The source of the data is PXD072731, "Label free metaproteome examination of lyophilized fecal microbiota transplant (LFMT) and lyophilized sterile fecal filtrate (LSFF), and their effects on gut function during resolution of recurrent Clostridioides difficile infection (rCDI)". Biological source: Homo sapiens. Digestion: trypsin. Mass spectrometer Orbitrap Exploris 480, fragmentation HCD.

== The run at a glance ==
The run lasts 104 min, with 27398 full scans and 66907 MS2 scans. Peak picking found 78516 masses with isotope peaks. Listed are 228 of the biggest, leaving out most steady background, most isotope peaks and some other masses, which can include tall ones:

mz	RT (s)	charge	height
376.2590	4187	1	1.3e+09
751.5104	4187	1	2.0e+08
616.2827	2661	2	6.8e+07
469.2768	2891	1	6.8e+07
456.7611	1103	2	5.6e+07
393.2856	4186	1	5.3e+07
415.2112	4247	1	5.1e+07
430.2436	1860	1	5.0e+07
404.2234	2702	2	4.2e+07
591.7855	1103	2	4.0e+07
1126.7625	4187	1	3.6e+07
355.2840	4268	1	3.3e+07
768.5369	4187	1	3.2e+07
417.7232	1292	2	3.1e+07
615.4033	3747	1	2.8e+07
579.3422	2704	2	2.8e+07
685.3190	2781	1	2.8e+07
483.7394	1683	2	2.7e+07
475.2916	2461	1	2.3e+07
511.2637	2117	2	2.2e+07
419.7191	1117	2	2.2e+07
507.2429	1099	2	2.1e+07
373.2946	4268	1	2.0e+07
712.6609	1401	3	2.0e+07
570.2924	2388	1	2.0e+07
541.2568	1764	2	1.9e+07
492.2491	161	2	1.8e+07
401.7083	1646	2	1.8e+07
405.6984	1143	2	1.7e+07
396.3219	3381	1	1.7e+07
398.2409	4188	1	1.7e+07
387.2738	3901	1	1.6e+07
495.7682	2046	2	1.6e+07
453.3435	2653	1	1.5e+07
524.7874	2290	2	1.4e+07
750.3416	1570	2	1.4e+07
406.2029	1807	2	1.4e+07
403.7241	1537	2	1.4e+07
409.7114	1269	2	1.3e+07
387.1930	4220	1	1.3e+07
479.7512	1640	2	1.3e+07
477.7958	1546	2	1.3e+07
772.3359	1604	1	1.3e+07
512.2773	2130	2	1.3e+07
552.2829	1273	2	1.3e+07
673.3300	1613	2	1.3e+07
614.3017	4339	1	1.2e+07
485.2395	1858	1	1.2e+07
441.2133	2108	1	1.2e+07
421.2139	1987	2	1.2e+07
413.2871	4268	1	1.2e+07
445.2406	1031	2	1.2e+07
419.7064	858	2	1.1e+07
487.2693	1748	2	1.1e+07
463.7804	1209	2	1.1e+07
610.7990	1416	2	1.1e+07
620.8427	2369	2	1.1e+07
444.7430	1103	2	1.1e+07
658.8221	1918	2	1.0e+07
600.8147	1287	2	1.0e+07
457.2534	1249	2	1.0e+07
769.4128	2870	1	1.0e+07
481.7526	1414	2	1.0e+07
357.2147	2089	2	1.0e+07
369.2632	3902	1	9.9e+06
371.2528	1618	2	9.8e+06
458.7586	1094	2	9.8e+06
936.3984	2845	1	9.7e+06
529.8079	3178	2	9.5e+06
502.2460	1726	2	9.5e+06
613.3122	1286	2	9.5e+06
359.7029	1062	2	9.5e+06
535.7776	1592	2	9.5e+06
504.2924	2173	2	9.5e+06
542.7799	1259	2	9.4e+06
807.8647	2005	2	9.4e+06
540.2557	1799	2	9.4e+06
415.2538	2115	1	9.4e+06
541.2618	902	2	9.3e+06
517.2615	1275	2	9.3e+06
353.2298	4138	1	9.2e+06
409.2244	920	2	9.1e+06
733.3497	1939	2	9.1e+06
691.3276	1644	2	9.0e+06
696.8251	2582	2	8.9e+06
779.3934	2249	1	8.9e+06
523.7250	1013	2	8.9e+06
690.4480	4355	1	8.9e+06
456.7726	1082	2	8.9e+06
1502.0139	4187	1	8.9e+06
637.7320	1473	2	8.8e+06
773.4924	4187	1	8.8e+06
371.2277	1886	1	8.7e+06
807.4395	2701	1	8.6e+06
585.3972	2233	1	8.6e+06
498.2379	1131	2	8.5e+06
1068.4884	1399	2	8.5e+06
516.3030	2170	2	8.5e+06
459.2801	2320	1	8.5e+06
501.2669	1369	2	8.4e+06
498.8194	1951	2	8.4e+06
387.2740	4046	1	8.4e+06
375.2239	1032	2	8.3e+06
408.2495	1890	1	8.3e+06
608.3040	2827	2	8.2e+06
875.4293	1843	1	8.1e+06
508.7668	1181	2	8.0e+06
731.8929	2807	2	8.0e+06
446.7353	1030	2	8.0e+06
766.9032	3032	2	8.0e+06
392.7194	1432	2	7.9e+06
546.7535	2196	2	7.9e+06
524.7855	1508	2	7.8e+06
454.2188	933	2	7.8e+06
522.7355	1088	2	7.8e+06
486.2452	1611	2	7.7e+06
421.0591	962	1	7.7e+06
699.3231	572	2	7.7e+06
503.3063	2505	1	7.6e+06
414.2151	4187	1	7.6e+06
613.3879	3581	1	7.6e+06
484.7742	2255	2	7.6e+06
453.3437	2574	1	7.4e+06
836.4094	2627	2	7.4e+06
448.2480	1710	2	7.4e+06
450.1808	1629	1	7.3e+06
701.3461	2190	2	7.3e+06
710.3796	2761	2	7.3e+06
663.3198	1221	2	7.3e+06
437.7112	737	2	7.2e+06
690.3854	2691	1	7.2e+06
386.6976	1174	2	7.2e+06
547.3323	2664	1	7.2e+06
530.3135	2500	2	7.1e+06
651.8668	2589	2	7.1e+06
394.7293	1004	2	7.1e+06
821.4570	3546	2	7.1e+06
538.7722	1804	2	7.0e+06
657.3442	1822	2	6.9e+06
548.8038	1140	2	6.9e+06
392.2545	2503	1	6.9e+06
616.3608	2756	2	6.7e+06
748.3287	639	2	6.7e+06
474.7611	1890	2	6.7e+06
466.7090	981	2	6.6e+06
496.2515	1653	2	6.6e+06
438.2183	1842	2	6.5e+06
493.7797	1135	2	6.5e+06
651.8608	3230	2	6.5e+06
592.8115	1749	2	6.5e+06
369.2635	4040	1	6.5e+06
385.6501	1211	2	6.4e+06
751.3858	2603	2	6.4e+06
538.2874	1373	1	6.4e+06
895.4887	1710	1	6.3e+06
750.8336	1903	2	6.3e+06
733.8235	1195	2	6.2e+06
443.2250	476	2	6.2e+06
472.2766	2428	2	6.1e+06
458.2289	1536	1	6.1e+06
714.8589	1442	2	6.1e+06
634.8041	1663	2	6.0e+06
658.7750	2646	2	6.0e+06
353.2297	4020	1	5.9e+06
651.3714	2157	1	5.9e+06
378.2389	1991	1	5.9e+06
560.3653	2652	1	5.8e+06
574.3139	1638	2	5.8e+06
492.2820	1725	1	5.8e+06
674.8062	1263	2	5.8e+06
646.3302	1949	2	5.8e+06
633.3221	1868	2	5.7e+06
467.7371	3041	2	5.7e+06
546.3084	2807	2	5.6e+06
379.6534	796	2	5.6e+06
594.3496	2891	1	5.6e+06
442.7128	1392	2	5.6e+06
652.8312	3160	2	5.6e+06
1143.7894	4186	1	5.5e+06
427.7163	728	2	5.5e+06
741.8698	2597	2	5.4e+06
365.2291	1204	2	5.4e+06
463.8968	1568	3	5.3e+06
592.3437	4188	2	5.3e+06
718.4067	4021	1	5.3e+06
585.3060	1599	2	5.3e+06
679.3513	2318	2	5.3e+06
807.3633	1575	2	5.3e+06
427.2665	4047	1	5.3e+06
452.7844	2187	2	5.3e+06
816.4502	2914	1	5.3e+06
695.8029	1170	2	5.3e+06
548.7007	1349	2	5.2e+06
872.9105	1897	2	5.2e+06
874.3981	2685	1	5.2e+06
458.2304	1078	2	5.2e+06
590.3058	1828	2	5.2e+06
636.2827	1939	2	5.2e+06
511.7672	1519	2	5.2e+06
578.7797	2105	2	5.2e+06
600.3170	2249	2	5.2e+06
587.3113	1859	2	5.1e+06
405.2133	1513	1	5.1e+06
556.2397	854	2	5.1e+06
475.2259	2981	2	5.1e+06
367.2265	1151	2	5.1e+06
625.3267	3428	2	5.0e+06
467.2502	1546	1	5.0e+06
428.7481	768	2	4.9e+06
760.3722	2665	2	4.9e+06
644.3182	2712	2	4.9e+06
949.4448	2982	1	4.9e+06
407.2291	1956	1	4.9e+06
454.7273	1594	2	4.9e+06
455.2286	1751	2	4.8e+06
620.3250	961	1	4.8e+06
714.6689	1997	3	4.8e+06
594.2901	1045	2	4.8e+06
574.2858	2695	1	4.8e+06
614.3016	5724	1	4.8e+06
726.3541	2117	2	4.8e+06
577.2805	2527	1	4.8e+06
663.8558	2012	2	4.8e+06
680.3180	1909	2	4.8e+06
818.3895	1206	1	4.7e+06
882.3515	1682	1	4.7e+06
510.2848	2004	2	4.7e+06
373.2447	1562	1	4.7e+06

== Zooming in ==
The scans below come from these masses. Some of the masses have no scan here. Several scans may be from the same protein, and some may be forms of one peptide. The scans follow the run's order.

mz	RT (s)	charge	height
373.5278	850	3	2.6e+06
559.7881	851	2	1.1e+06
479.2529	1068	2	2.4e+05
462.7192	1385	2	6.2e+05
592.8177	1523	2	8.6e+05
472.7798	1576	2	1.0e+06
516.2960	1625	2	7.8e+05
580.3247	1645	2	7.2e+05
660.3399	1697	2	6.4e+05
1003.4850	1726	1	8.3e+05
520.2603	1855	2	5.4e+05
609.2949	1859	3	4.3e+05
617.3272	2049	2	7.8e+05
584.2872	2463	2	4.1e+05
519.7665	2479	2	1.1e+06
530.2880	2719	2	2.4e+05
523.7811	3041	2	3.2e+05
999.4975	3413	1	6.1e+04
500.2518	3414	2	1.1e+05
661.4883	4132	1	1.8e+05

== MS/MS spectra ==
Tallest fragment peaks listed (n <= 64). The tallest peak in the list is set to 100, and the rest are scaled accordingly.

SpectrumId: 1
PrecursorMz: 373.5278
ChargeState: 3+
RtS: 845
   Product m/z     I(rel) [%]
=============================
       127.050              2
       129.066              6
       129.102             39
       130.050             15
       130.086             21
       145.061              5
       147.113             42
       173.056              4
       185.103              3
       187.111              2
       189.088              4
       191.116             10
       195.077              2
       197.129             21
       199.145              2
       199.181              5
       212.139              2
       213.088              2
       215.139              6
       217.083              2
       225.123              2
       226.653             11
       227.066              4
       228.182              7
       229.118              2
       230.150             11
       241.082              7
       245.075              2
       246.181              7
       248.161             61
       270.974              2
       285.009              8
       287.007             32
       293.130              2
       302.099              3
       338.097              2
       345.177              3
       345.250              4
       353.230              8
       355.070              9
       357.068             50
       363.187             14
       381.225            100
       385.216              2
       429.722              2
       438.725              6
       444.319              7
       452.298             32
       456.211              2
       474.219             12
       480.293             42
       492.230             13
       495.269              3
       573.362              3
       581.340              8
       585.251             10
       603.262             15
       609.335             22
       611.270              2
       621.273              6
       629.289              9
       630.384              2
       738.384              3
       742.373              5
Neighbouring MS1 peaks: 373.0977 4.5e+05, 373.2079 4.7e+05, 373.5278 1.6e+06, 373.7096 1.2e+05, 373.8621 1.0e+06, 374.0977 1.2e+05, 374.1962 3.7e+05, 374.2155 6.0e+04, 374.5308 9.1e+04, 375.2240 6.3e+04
Best match: EIRVEEDTK (secure)
Source protein: Cadherin-related family member 5 (CDHR5, Q9HBB8)
Identified fragments: y1-H2O 129.102; y1-NH3 130.086; y1 147.113; int(DT-CO) 189.088; b3-H2O²⁺ 191.116; a2 215.139; int(DT) 217.083; b2-H2O 225.123; int(ED-H2O) 227.066; int(VE) 229.118; y2-H2O 230.150; int(ED) 245.075; y2 248.161; y3-H2O 345.177; y3 363.187; b3-H2O 381.225; y7-H2O²⁺ 429.722; y7²⁺ 438.725; y4-H2O 474.219; b4-H2O 480.293; y4 492.230; y8²⁺ 495.269; y5-H2O 603.262; b5-H2O 609.335; y5 621.273; b6-H2O 738.384

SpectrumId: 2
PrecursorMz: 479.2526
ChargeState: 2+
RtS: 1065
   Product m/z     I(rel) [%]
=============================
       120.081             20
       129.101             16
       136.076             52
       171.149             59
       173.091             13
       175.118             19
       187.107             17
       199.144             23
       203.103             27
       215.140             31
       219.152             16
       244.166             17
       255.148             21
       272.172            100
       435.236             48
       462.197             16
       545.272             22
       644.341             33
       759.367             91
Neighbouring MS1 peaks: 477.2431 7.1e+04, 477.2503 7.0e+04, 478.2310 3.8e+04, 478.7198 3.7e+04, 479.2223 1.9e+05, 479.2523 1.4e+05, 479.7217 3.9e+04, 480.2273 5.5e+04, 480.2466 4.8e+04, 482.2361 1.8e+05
Best match: VVDVGSEPR (secure)
Source protein: Methanethiol oxidase (SELENBP1, Q13228)
Identified fragments: a2 171.149; y1 175.118; b2 199.144; y2-NH3 255.148; y2 272.172; y5 545.272; y6 644.341; y7 759.367

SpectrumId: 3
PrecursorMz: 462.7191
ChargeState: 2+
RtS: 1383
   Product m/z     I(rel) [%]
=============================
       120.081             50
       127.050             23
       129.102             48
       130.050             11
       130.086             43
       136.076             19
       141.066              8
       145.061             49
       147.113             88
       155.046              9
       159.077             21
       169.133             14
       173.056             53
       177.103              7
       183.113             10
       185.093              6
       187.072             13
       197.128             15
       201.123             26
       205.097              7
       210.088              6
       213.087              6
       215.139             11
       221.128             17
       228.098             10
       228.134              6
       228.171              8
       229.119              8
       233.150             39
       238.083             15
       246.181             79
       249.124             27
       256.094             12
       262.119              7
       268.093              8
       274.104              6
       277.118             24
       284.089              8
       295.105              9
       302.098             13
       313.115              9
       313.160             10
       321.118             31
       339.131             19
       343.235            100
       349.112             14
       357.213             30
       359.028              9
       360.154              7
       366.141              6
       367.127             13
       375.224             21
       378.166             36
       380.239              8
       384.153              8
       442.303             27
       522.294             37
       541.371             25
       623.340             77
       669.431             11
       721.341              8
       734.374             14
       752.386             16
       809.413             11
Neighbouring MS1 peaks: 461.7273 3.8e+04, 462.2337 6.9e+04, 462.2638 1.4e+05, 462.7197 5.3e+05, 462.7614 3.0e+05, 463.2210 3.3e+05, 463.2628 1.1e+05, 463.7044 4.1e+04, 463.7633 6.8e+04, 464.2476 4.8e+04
Best match: DGETFEVK (secure)
Source protein: Methanethiol oxidase (SELENBP1, Q13228)
Identified fragments: imm F 120.081; y1-H2O 129.102; y1-NH3 130.086; a2 145.061; y1 147.113; b2-H2O 155.046; int(GE-CO) 159.077; b2 173.056; int(GE) 187.072; int(EV-CO) 201.123; int(TF-CO) 221.128; y2-H2O 228.171; int(EV) 229.119; y2 246.181; int(TF) 249.124; a3 274.104; int(FE) 277.118; b3-H2O 284.089; b3 302.098; y3-H2O 357.213; int(ETF-H2O) 360.154; y3 375.224; int(ETF) 378.166; y4 522.294; y5 623.340; y6-H2O 734.374; y6 752.386

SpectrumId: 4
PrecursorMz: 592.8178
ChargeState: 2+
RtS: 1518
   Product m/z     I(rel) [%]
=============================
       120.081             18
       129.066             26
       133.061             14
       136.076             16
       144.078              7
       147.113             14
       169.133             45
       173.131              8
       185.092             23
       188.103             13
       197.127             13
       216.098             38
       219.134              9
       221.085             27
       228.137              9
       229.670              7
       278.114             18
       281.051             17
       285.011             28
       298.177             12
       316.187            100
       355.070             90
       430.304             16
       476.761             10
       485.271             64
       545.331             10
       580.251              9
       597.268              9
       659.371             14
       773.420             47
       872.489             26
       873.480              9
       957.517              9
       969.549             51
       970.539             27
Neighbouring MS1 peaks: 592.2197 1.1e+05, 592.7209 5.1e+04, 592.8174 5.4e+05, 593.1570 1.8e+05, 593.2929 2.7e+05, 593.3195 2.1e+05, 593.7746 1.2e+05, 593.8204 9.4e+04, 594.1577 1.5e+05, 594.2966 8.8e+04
Best match: TNPVNNDGILK (secure)
Source protein: Cadherin-1 (CDH1, P12830)
Identified fragments: y1 147.113; a2 188.103; b2 216.098; y4 430.304; y9-NH3²⁺ 476.761; y9²⁺ 485.271; y5 545.331; int(PVNNDG) 597.268; y6 659.371; y7 773.420; y8 872.489; y9 969.549

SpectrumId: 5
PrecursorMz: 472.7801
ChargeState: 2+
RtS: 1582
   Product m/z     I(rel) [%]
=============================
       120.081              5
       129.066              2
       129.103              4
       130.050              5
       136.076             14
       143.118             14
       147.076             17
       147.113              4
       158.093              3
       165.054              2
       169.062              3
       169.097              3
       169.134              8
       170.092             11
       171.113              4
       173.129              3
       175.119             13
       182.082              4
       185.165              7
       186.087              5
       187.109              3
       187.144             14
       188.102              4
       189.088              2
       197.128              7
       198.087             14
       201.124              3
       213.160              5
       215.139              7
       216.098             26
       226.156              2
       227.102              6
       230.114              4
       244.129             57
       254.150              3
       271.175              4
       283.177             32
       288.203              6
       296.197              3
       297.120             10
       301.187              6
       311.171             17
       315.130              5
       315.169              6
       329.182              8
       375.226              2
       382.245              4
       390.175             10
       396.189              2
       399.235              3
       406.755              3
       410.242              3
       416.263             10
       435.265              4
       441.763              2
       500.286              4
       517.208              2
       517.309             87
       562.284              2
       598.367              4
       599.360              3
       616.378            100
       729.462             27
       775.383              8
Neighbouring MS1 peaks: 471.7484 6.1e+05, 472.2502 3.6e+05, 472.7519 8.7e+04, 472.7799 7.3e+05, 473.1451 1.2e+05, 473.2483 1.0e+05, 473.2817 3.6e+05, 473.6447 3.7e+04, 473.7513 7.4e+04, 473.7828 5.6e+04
Best match: GGTLVTQLR (secure)
Source protein: Cadherin-related family member 5 (CDHR5, Q9HBB8)
Identified fragments: y1-NH3 158.093; int(VT-CO) 173.129; y1 175.119; int(LV-CO) 185.165; int(TL-CO) 187.144; a3 188.102; int(TL-H2O) 197.128; b3-H2O 198.087; int(VT) 201.124; int(LV) 213.160; int(TL) 215.139; b3 216.098; int(TQ) 230.114; y2-NH3 271.175; y2 288.203; a4 301.187; b4-H2O 311.171; b4 329.182; y3-NH3 399.235; y7-H2O²⁺ 406.755; b5-H2O 410.242; y3 416.263; y8-H2O²⁺ 435.265; y4-NH3 500.286; y4 517.309; y5-H2O 598.367; y5 616.378; y6 729.462

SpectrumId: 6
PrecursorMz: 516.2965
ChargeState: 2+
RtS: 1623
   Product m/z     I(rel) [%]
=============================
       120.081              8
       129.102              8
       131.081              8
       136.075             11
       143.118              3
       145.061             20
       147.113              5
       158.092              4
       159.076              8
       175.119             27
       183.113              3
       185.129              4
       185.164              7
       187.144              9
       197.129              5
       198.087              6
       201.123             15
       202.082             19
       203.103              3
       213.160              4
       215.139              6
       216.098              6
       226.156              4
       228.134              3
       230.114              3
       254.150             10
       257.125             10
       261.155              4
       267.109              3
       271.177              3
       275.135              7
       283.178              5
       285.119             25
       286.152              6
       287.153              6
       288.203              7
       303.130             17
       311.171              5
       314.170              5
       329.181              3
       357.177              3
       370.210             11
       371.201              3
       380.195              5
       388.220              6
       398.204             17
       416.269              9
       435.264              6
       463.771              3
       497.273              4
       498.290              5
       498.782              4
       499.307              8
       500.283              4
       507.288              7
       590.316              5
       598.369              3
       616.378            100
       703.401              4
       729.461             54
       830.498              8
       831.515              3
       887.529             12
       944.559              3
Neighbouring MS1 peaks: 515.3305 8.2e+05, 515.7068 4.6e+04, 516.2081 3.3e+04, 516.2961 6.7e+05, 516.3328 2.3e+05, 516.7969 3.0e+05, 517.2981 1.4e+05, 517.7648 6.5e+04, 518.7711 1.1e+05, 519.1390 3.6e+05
Relative to scan 5, this peptide measures about 87.03 Da heavier. Recurring here: scan 5's y1, y2, y5 and y6. Shifted by that mass: that scan's b3 to 303.130 (b4 here).
Best match: SGGTLVTQLR (secure)
Source protein: Cadherin-related family member 5 (CDHR5, Q9HBB8)
Identified fragments: int(GT-CO) 131.081; b2 145.061; y1-NH3 158.092; int(GT) 159.076; y1 175.119; int(VT-H2O) 183.113; int(LV-CO) 185.164; int(TL-CO) 187.144; int(TL-H2O) 197.129; int(GGT-H2O) 198.087; int(VT) 201.123; b3 202.082; int(LV) 213.160; int(TL) 215.139; int(GGT) 216.098; int(TQ) 230.114; y2-NH3 271.177; a4 275.135; b4-H2O 285.119; y2 288.203; b4 303.130; int(VTQ-H2O) 311.171; int(VTQ) 329.181; b5-H2O 398.204; y8-H2O²⁺ 435.264; y9-H2O²⁺ 463.771; b6-H2O 497.273; y4-NH3 500.283; prec-H2O²⁺ 507.288; y5-H2O 598.369; y5 616.378; y6 729.461; y8 887.529; y9 944.559

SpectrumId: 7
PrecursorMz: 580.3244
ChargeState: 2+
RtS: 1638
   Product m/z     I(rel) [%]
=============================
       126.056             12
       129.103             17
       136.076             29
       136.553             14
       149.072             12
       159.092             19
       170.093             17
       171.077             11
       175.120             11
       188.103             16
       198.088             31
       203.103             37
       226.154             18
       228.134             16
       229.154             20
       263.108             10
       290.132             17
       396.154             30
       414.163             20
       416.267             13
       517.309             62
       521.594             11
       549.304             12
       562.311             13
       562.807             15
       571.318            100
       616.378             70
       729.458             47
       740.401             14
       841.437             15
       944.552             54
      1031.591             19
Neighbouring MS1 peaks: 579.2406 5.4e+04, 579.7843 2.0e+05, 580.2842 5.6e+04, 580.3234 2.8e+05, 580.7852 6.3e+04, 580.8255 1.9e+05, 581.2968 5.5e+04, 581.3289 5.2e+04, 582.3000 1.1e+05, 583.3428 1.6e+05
Relative to scan 6, the neutral mass is about 128.06 Da heavier. The peaks in common include scan 6's y1, y5, y6 and y9. Shifted by that mass: that scan's y2 to 416.267 (y3 here).
Best match: QSGGTLVTQLR (secure)
Source protein: Cadherin-related family member 5 (CDHR5, Q9HBB8)
Identified fragments: y1 175.120; a2 188.103; b2-H2O 198.088; b5-NH3 414.163; y3 416.267; y4 517.309; prec-H2O²⁺ 571.318; y5 616.378; y6 729.458; y9 944.552; y10 1031.591

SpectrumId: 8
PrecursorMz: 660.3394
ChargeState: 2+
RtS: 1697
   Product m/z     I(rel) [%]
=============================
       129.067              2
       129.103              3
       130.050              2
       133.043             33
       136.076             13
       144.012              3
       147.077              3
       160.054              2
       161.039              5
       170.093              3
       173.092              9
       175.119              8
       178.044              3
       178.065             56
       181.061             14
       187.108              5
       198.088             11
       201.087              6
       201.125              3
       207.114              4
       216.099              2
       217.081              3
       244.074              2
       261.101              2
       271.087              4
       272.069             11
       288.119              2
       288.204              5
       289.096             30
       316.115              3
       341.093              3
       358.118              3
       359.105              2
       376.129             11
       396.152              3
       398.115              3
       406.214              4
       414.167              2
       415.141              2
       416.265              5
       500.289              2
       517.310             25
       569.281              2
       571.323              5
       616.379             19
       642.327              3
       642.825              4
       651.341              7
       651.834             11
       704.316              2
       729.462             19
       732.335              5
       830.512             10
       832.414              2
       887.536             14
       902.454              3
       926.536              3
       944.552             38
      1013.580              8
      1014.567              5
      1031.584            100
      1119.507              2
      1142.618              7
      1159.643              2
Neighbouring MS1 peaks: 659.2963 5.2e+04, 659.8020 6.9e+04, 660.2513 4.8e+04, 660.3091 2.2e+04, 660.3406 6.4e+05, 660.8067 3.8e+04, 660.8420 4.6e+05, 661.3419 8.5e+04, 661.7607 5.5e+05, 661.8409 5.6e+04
Against scan 7, this peptide measures about 160.03 Da heavier. The peaks in common include that scan's y1, y3, y4, y5, y6, y9 and y10.
Best match: C[Carbamidomethyl]QSGGTLVTQLR (secure)
Source protein: Cadherin-related family member 5 (CDHR5, Q9HBB8)
Identified fragments: a1 133.043; y1 175.119; int(QS-H2O) 198.088; int(VT) 201.125; int(QS) 216.099; a2 261.101; b2-H2O 271.087; b2-NH3 272.069; y2 288.204; b2 289.096; b3-H2O 358.118; b3-NH3 359.105; b3 376.129; b4-H2O 415.141; y3 416.265; y4 517.310; y11-H2O²⁺ 571.323; y5 616.379; prec-H2O²⁺ 651.341; prec-NH3²⁺ 651.834; y6 729.462; y7 830.512; y8 887.536; y9-H2O 926.536; y9 944.552; y10-H2O 1013.580; y10-NH3 1014.567; y10 1031.584; y11-NH3 1142.618; y11 1159.643

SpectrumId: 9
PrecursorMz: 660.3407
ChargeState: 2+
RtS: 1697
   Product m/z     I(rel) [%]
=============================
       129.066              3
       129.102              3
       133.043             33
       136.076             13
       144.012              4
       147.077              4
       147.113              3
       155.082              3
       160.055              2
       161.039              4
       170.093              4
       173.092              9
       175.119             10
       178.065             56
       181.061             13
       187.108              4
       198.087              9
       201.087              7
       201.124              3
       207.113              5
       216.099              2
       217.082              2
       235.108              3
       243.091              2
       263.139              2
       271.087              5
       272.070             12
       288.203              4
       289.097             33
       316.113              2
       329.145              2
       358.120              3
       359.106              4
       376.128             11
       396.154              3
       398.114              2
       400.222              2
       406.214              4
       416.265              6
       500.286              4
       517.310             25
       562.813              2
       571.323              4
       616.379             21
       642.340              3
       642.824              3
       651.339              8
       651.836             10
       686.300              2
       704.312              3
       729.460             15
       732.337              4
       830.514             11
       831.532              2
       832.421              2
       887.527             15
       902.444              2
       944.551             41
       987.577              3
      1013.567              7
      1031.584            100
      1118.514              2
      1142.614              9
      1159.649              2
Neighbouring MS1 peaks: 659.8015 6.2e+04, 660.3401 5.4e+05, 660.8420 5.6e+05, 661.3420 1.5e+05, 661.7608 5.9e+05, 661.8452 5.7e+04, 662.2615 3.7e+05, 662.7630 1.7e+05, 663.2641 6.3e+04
The same precursor as scan 8 and at about the same time. Shared peaks include that scan's y4, y5, y6, y7, y8, y9, y10 and y11.
Best match: C[Carbamidomethyl]QSGGTLVTQLR (secure)
Source protein: Cadherin-related family member 5 (CDHR5, Q9HBB8)
Identified fragments: a1 133.043; y1 175.119; int(QS-H2O) 198.087; int(VT) 201.124; int(QS) 216.099; b2-H2O 271.087; b2-NH3 272.070; y2 288.203; b2 289.097; b3-H2O 358.120; b3-NH3 359.106; b3 376.128; y3 416.265; y4-NH3 500.286; y4 517.310; y11-H2O²⁺ 571.323; y5 616.379; prec-H2O²⁺ 651.339; prec-NH3²⁺ 651.836; b7-H2O 686.300; b7 704.312; y6 729.460; y7 830.514; y8 887.527; y9 944.551; y10-H2O 1013.567; y10 1031.584; y11-NH3 1142.614; y11 1159.649

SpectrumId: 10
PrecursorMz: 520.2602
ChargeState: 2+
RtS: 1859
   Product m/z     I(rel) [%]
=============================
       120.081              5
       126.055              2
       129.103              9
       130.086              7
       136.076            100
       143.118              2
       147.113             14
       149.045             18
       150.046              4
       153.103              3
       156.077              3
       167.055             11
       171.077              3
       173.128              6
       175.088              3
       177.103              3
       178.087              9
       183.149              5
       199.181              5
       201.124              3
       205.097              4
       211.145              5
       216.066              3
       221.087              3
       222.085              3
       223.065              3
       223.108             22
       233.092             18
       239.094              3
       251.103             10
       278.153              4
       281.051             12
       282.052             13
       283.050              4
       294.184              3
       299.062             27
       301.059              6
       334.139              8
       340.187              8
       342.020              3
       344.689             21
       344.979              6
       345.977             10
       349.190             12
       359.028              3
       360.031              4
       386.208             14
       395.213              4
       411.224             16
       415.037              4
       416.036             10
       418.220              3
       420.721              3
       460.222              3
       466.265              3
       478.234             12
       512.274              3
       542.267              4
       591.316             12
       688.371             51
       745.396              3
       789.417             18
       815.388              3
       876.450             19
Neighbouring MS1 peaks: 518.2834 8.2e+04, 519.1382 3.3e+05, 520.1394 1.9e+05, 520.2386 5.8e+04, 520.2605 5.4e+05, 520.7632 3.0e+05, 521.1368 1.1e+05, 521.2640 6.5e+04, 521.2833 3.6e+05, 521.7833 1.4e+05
Best match: YSTPLEAMK (secure)
Source protein: Methanethiol oxidase (SELENBP1, Q13228)
Identified fragments: y1-H2O 129.103; y1-NH3 130.086; imm Y 136.076; y1 147.113; int(PL-CO) 183.149; int(PL) 211.145; a2 223.108; b2-H2O 233.092; b2 251.103; y2 278.153; b3-H2O 334.139; int(PLE) 340.187; y6²⁺ 344.689; y3 349.190; y7-H2O²⁺ 386.208; y7²⁺ 395.213; int(PLEA) 411.224; y4-H2O 460.222; y4 478.234; int(PLEAM) 542.267; y5 591.316; y6 688.371; y7 789.417; y8 876.450

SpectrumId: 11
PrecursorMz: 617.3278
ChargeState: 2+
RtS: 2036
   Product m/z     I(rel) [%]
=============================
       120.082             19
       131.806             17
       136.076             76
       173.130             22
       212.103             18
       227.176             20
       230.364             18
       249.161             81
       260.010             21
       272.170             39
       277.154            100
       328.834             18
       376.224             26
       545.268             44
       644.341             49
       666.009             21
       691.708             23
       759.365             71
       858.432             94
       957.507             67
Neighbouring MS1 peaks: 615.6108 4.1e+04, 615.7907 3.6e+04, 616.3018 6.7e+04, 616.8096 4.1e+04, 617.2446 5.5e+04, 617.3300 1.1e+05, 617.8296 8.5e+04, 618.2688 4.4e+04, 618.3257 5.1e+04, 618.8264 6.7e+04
Compared with scan 2, the neutral mass is about 276.15 Da heavier. The peaks in common include that scan's y2, y5, y6 and y7.
Best match: IYVVDVGSEPR (secure)
Source protein: Methanethiol oxidase (SELENBP1, Q13228)
Identified fragments: imm Y 136.076; a2 249.161; y2 272.170; b2 277.154; b3 376.224; y5 545.268; y6 644.341; y7 759.365; y8 858.432; y9 957.507

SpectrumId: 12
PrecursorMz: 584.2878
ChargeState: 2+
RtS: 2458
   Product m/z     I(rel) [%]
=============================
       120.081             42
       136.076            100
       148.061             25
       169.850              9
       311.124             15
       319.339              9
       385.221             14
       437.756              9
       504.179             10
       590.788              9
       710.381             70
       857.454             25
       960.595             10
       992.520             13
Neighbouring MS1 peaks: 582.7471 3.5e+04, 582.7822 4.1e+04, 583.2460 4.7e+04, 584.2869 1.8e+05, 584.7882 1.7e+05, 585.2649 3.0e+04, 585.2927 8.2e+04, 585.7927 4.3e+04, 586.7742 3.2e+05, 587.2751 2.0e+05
Best match: LDRPLDFYE (secure)
Source protein: Cadherin-related family member 5 (CDHR5, Q9HBB8)
Identified fragments: imm F 120.081; imm Y 136.076; y1 148.061; y2 311.124; b3 385.221; b6 710.381; b7 857.454

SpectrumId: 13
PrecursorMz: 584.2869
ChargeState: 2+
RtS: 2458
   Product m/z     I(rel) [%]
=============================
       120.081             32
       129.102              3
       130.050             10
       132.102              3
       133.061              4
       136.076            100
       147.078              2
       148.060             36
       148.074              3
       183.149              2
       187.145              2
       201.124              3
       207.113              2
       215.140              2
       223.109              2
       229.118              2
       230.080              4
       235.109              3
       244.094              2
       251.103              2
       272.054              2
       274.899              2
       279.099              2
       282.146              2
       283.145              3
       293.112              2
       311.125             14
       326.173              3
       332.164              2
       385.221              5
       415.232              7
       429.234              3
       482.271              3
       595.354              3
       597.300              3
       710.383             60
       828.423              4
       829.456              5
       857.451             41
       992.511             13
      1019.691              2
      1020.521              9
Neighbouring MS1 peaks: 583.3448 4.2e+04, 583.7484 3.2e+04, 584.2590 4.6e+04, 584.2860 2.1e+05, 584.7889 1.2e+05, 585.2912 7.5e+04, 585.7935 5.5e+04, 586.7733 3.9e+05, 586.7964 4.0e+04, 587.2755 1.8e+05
The same precursor as scan 12 and at about the same time. Shared peaks include scan 12's b3, b6, b7, y1 and y2.
Best match: LDRPLDFYE (secure)
Source protein: Cadherin-related family member 5 (CDHR5, Q9HBB8)
Identified fragments: imm F 120.081; y1-H2O 130.050; imm Y 136.076; y1 148.060; a2 201.124; b2 229.118; y2-H2O 293.112; y2 311.125; int(PLD) 326.173; b3 385.221; b7²⁺ 429.234; b4 482.271; b5 595.354; b6 710.383; a7 829.456; b7 857.451; b8 1020.521

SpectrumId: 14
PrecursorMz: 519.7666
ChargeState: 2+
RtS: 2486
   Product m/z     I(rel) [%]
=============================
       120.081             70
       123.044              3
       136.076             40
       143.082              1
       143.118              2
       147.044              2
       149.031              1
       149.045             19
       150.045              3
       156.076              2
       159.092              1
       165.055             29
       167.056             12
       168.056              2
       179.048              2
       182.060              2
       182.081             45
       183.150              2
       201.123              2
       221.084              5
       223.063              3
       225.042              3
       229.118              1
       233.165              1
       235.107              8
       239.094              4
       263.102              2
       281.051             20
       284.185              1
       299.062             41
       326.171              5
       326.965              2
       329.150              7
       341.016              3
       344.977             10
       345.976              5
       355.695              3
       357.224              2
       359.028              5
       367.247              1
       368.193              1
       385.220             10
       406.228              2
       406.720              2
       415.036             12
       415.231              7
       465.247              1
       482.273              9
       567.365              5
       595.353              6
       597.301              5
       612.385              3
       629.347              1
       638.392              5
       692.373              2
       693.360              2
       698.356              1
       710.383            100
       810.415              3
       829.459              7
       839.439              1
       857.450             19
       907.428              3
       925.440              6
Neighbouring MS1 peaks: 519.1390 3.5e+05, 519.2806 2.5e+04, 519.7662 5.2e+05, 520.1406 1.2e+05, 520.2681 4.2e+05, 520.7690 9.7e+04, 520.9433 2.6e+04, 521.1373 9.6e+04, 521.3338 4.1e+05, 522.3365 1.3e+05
Compared with scan 13, the neutral mass is about 129.04 Da lighter. The peaks in common include that scan's b2, b3, b4, b5, b6 and b7. Moved by the same mass: that scan's y2 to 182.081 (y1 here).
Best match: LDRPLDFY (secure)
Source protein: Cadherin-related family member 5 (CDHR5, Q9HBB8)
Identified fragments: imm F 120.081; imm Y 136.076; y1 182.081; a2 201.123; b2 229.118; int(DF-CO) 235.107; int(DF) 263.102; int(PLD) 326.171; y2 329.150; b6²⁺ 355.695; a3 357.224; int(RPL) 367.247; b3-NH3 368.193; b3 385.220; b4-NH3 465.247; b4 482.273; a5 567.365; b5 595.353; b6-H2O 692.373; b6-NH3 693.360; b6 710.383; y6 810.415; a7 829.459; b7-H2O 839.439; b7 857.450; y7-H2O 907.428; y7 925.440

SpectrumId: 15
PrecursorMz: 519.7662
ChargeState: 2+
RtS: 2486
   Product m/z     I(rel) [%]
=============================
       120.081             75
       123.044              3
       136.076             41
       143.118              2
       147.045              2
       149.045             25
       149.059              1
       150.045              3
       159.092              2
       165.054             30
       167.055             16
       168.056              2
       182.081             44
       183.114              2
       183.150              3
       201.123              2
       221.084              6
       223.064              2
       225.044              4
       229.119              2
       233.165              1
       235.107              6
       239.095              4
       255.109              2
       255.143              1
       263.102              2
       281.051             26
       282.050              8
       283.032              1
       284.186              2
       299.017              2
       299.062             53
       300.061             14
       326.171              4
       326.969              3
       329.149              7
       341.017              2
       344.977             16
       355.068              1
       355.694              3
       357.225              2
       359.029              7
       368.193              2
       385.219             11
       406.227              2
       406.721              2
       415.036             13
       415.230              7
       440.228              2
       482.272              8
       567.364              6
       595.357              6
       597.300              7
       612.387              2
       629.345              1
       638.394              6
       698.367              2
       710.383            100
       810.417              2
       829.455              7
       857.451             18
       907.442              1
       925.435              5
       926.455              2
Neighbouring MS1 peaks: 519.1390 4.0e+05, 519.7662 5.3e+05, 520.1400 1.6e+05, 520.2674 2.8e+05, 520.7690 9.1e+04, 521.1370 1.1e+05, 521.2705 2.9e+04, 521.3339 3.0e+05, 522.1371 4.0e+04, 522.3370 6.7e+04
The same precursor as scan 14 and at about the same time. Recurring here: that scan's b5, b6, b6²⁺, b7, y1, y2, y6 and y7.
Best match: LDRPLDFY (secure)
Source protein: Cadherin-related family member 5 (CDHR5, Q9HBB8)
Identified fragments: imm F 120.081; imm Y 136.076; y1 182.081; a2 201.123; b2 229.119; int(DF-CO) 235.107; int(DF) 263.102; int(PLD) 326.171; y2 329.149; b6²⁺ 355.694; a3 357.225; b3-NH3 368.193; b3 385.219; b4 482.272; a5 567.364; b5 595.357; b6 710.383; y6 810.417; a7 829.455; b7 857.451; y7 925.435

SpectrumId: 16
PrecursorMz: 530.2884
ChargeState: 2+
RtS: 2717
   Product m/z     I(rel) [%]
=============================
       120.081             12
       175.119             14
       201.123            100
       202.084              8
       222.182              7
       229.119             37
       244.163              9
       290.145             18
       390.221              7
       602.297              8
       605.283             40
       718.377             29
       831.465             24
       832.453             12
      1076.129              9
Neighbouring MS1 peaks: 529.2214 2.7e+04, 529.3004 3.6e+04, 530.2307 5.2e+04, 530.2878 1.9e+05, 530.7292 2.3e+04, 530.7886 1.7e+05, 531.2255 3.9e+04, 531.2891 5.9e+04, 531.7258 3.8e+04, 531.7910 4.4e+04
Best match: DILLSLDDR (secure)
Source protein: Methanethiol oxidase (SELENBP1, Q13228)
Identified fragments: y1 175.119; a2 201.123; b2 229.119; y2 290.145; y5 605.283; y6 718.377; y7 831.465

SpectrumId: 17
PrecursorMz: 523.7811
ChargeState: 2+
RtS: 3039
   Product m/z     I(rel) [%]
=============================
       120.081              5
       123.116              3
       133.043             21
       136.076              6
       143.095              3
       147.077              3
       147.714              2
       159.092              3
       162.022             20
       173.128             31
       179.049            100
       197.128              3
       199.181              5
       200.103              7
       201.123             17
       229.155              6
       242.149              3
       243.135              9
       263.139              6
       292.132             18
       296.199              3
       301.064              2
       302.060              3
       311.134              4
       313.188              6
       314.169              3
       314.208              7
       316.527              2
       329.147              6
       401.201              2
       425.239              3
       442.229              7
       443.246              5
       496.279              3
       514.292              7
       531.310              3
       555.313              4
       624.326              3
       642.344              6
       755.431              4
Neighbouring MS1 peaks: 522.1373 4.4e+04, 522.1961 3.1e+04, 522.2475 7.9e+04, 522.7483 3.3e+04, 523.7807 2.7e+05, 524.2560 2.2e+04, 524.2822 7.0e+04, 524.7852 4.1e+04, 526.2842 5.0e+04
Best match: SLLEAQLLC[Carbamidomethyl] (secure)
Source protein: Cadherin-related family member 5 (CDHR5, Q9HBB8)
Identified fragments: imm C(cam) 133.043; a2 173.128; y1 179.049; int(AQ) 200.103; b2 201.123; int(QL) 242.149; int(LE) 243.135; y2 292.132; b3-H2O 296.199; int(EAQ-H2O) 311.134; int(AQL) 313.188; int(LEA) 314.169; b3 314.208; int(EAQ) 329.147; b4-H2O 425.239; int(LEAQ) 442.229; b4 443.246; b5-H2O 496.279; b5 514.292; b6 642.344; b7 755.431

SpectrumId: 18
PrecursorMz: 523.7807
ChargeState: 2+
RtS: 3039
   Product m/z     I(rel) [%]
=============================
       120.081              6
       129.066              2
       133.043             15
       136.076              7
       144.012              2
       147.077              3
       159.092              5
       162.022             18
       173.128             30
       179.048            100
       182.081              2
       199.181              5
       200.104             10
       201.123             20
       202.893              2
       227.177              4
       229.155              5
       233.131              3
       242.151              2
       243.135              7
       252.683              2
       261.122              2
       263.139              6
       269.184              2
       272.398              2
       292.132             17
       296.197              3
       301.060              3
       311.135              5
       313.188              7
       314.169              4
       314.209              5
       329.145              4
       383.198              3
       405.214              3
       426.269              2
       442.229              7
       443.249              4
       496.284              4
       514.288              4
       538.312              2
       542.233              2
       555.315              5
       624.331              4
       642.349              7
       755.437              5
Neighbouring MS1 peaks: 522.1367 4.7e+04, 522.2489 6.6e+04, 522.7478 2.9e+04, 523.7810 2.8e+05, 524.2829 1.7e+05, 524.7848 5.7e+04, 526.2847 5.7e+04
Same precursor as scan 17 and at about the same time. Recurring here: that scan's b2, b3, b4, b5, b6, b7, y1 and y2.
Best match: SLLEAQLLC[Carbamidomethyl] (secure)
Source protein: Cadherin-related family member 5 (CDHR5, Q9HBB8)
Identified fragments: imm C(cam) 133.043; a2 173.128; y1 179.048; int(LL-CO) 199.181; int(AQ) 200.104; b2 201.123; int(LL) 227.177; int(QL) 242.151; int(LE) 243.135; y2 292.132; b3-H2O 296.197; int(EAQ-H2O) 311.135; int(AQL) 313.188; int(LEA) 314.169; b3 314.209; int(EAQ) 329.145; y3 405.214; int(AQLL) 426.269; int(LEAQ) 442.229; b4 443.249; b5-H2O 496.284; b5 514.288; b6-H2O 624.331; b6 642.349; b7 755.437

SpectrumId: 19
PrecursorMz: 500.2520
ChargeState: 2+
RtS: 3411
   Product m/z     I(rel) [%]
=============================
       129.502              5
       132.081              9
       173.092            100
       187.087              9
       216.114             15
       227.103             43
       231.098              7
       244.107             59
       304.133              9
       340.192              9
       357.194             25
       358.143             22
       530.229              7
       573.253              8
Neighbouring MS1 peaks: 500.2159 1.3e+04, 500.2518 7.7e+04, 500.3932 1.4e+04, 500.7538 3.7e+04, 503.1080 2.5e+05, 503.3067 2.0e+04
Best match: GWLLPEMPG (secure)
Source protein: Methanethiol oxidase (SELENBP1, Q13228)
Identified fragments: y2 173.092; a2 216.114; int(PE) 227.103; b2 244.107; y3 304.133; b3 357.194; int(PEM) 358.143; y5 530.229

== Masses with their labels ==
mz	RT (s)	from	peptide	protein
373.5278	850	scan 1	EIRVEEDTK	CDHR5
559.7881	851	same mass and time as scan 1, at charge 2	EIRVEEDTK	CDHR5
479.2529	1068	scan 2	VVDVGSEPR	SELENBP1
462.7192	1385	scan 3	DGETFEVK	SELENBP1
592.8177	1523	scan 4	TNPVNNDGILK	CDH1
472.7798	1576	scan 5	GGTLVTQLR	CDHR5
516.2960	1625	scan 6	SGGTLVTQLR	CDHR5
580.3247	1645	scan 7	QSGGTLVTQLR	CDHR5
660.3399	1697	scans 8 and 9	C[Carbamidomethyl]QSGGTLVTQLR	CDHR5
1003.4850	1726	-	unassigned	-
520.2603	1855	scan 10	YSTPLEAMK	SELENBP1
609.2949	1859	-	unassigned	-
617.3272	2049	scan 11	IYVVDVGSEPR	SELENBP1
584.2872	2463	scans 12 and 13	LDRPLDFYE	CDHR5
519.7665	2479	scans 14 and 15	LDRPLDFY	CDHR5
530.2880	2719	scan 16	DILLSLDDR	SELENBP1
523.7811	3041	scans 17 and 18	SLLEAQLLC[Carbamidomethyl]	CDHR5
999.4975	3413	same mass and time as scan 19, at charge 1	GWLLPEMPG	SELENBP1
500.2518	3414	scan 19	GWLLPEMPG	SELENBP1
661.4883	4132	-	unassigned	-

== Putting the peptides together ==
- Scans 1, 5, 6, 7, 8, 9, 12, 13, 14, 15, 17 and 18: 8 peptides of Cadherin-related family member 5 (CDHR5, Q9HBB8). These scans cover residues 90-109, 130-138 and 187-195 of its 845 residues.
- Scans 2, 3, 10, 11, 16 and 19: 6 peptides of Methanethiol oxidase (SELENBP1, Q13228). These scans cover residues 12-20, 104-114, 167-174, 300-308 and 312-320 of its 472 residues.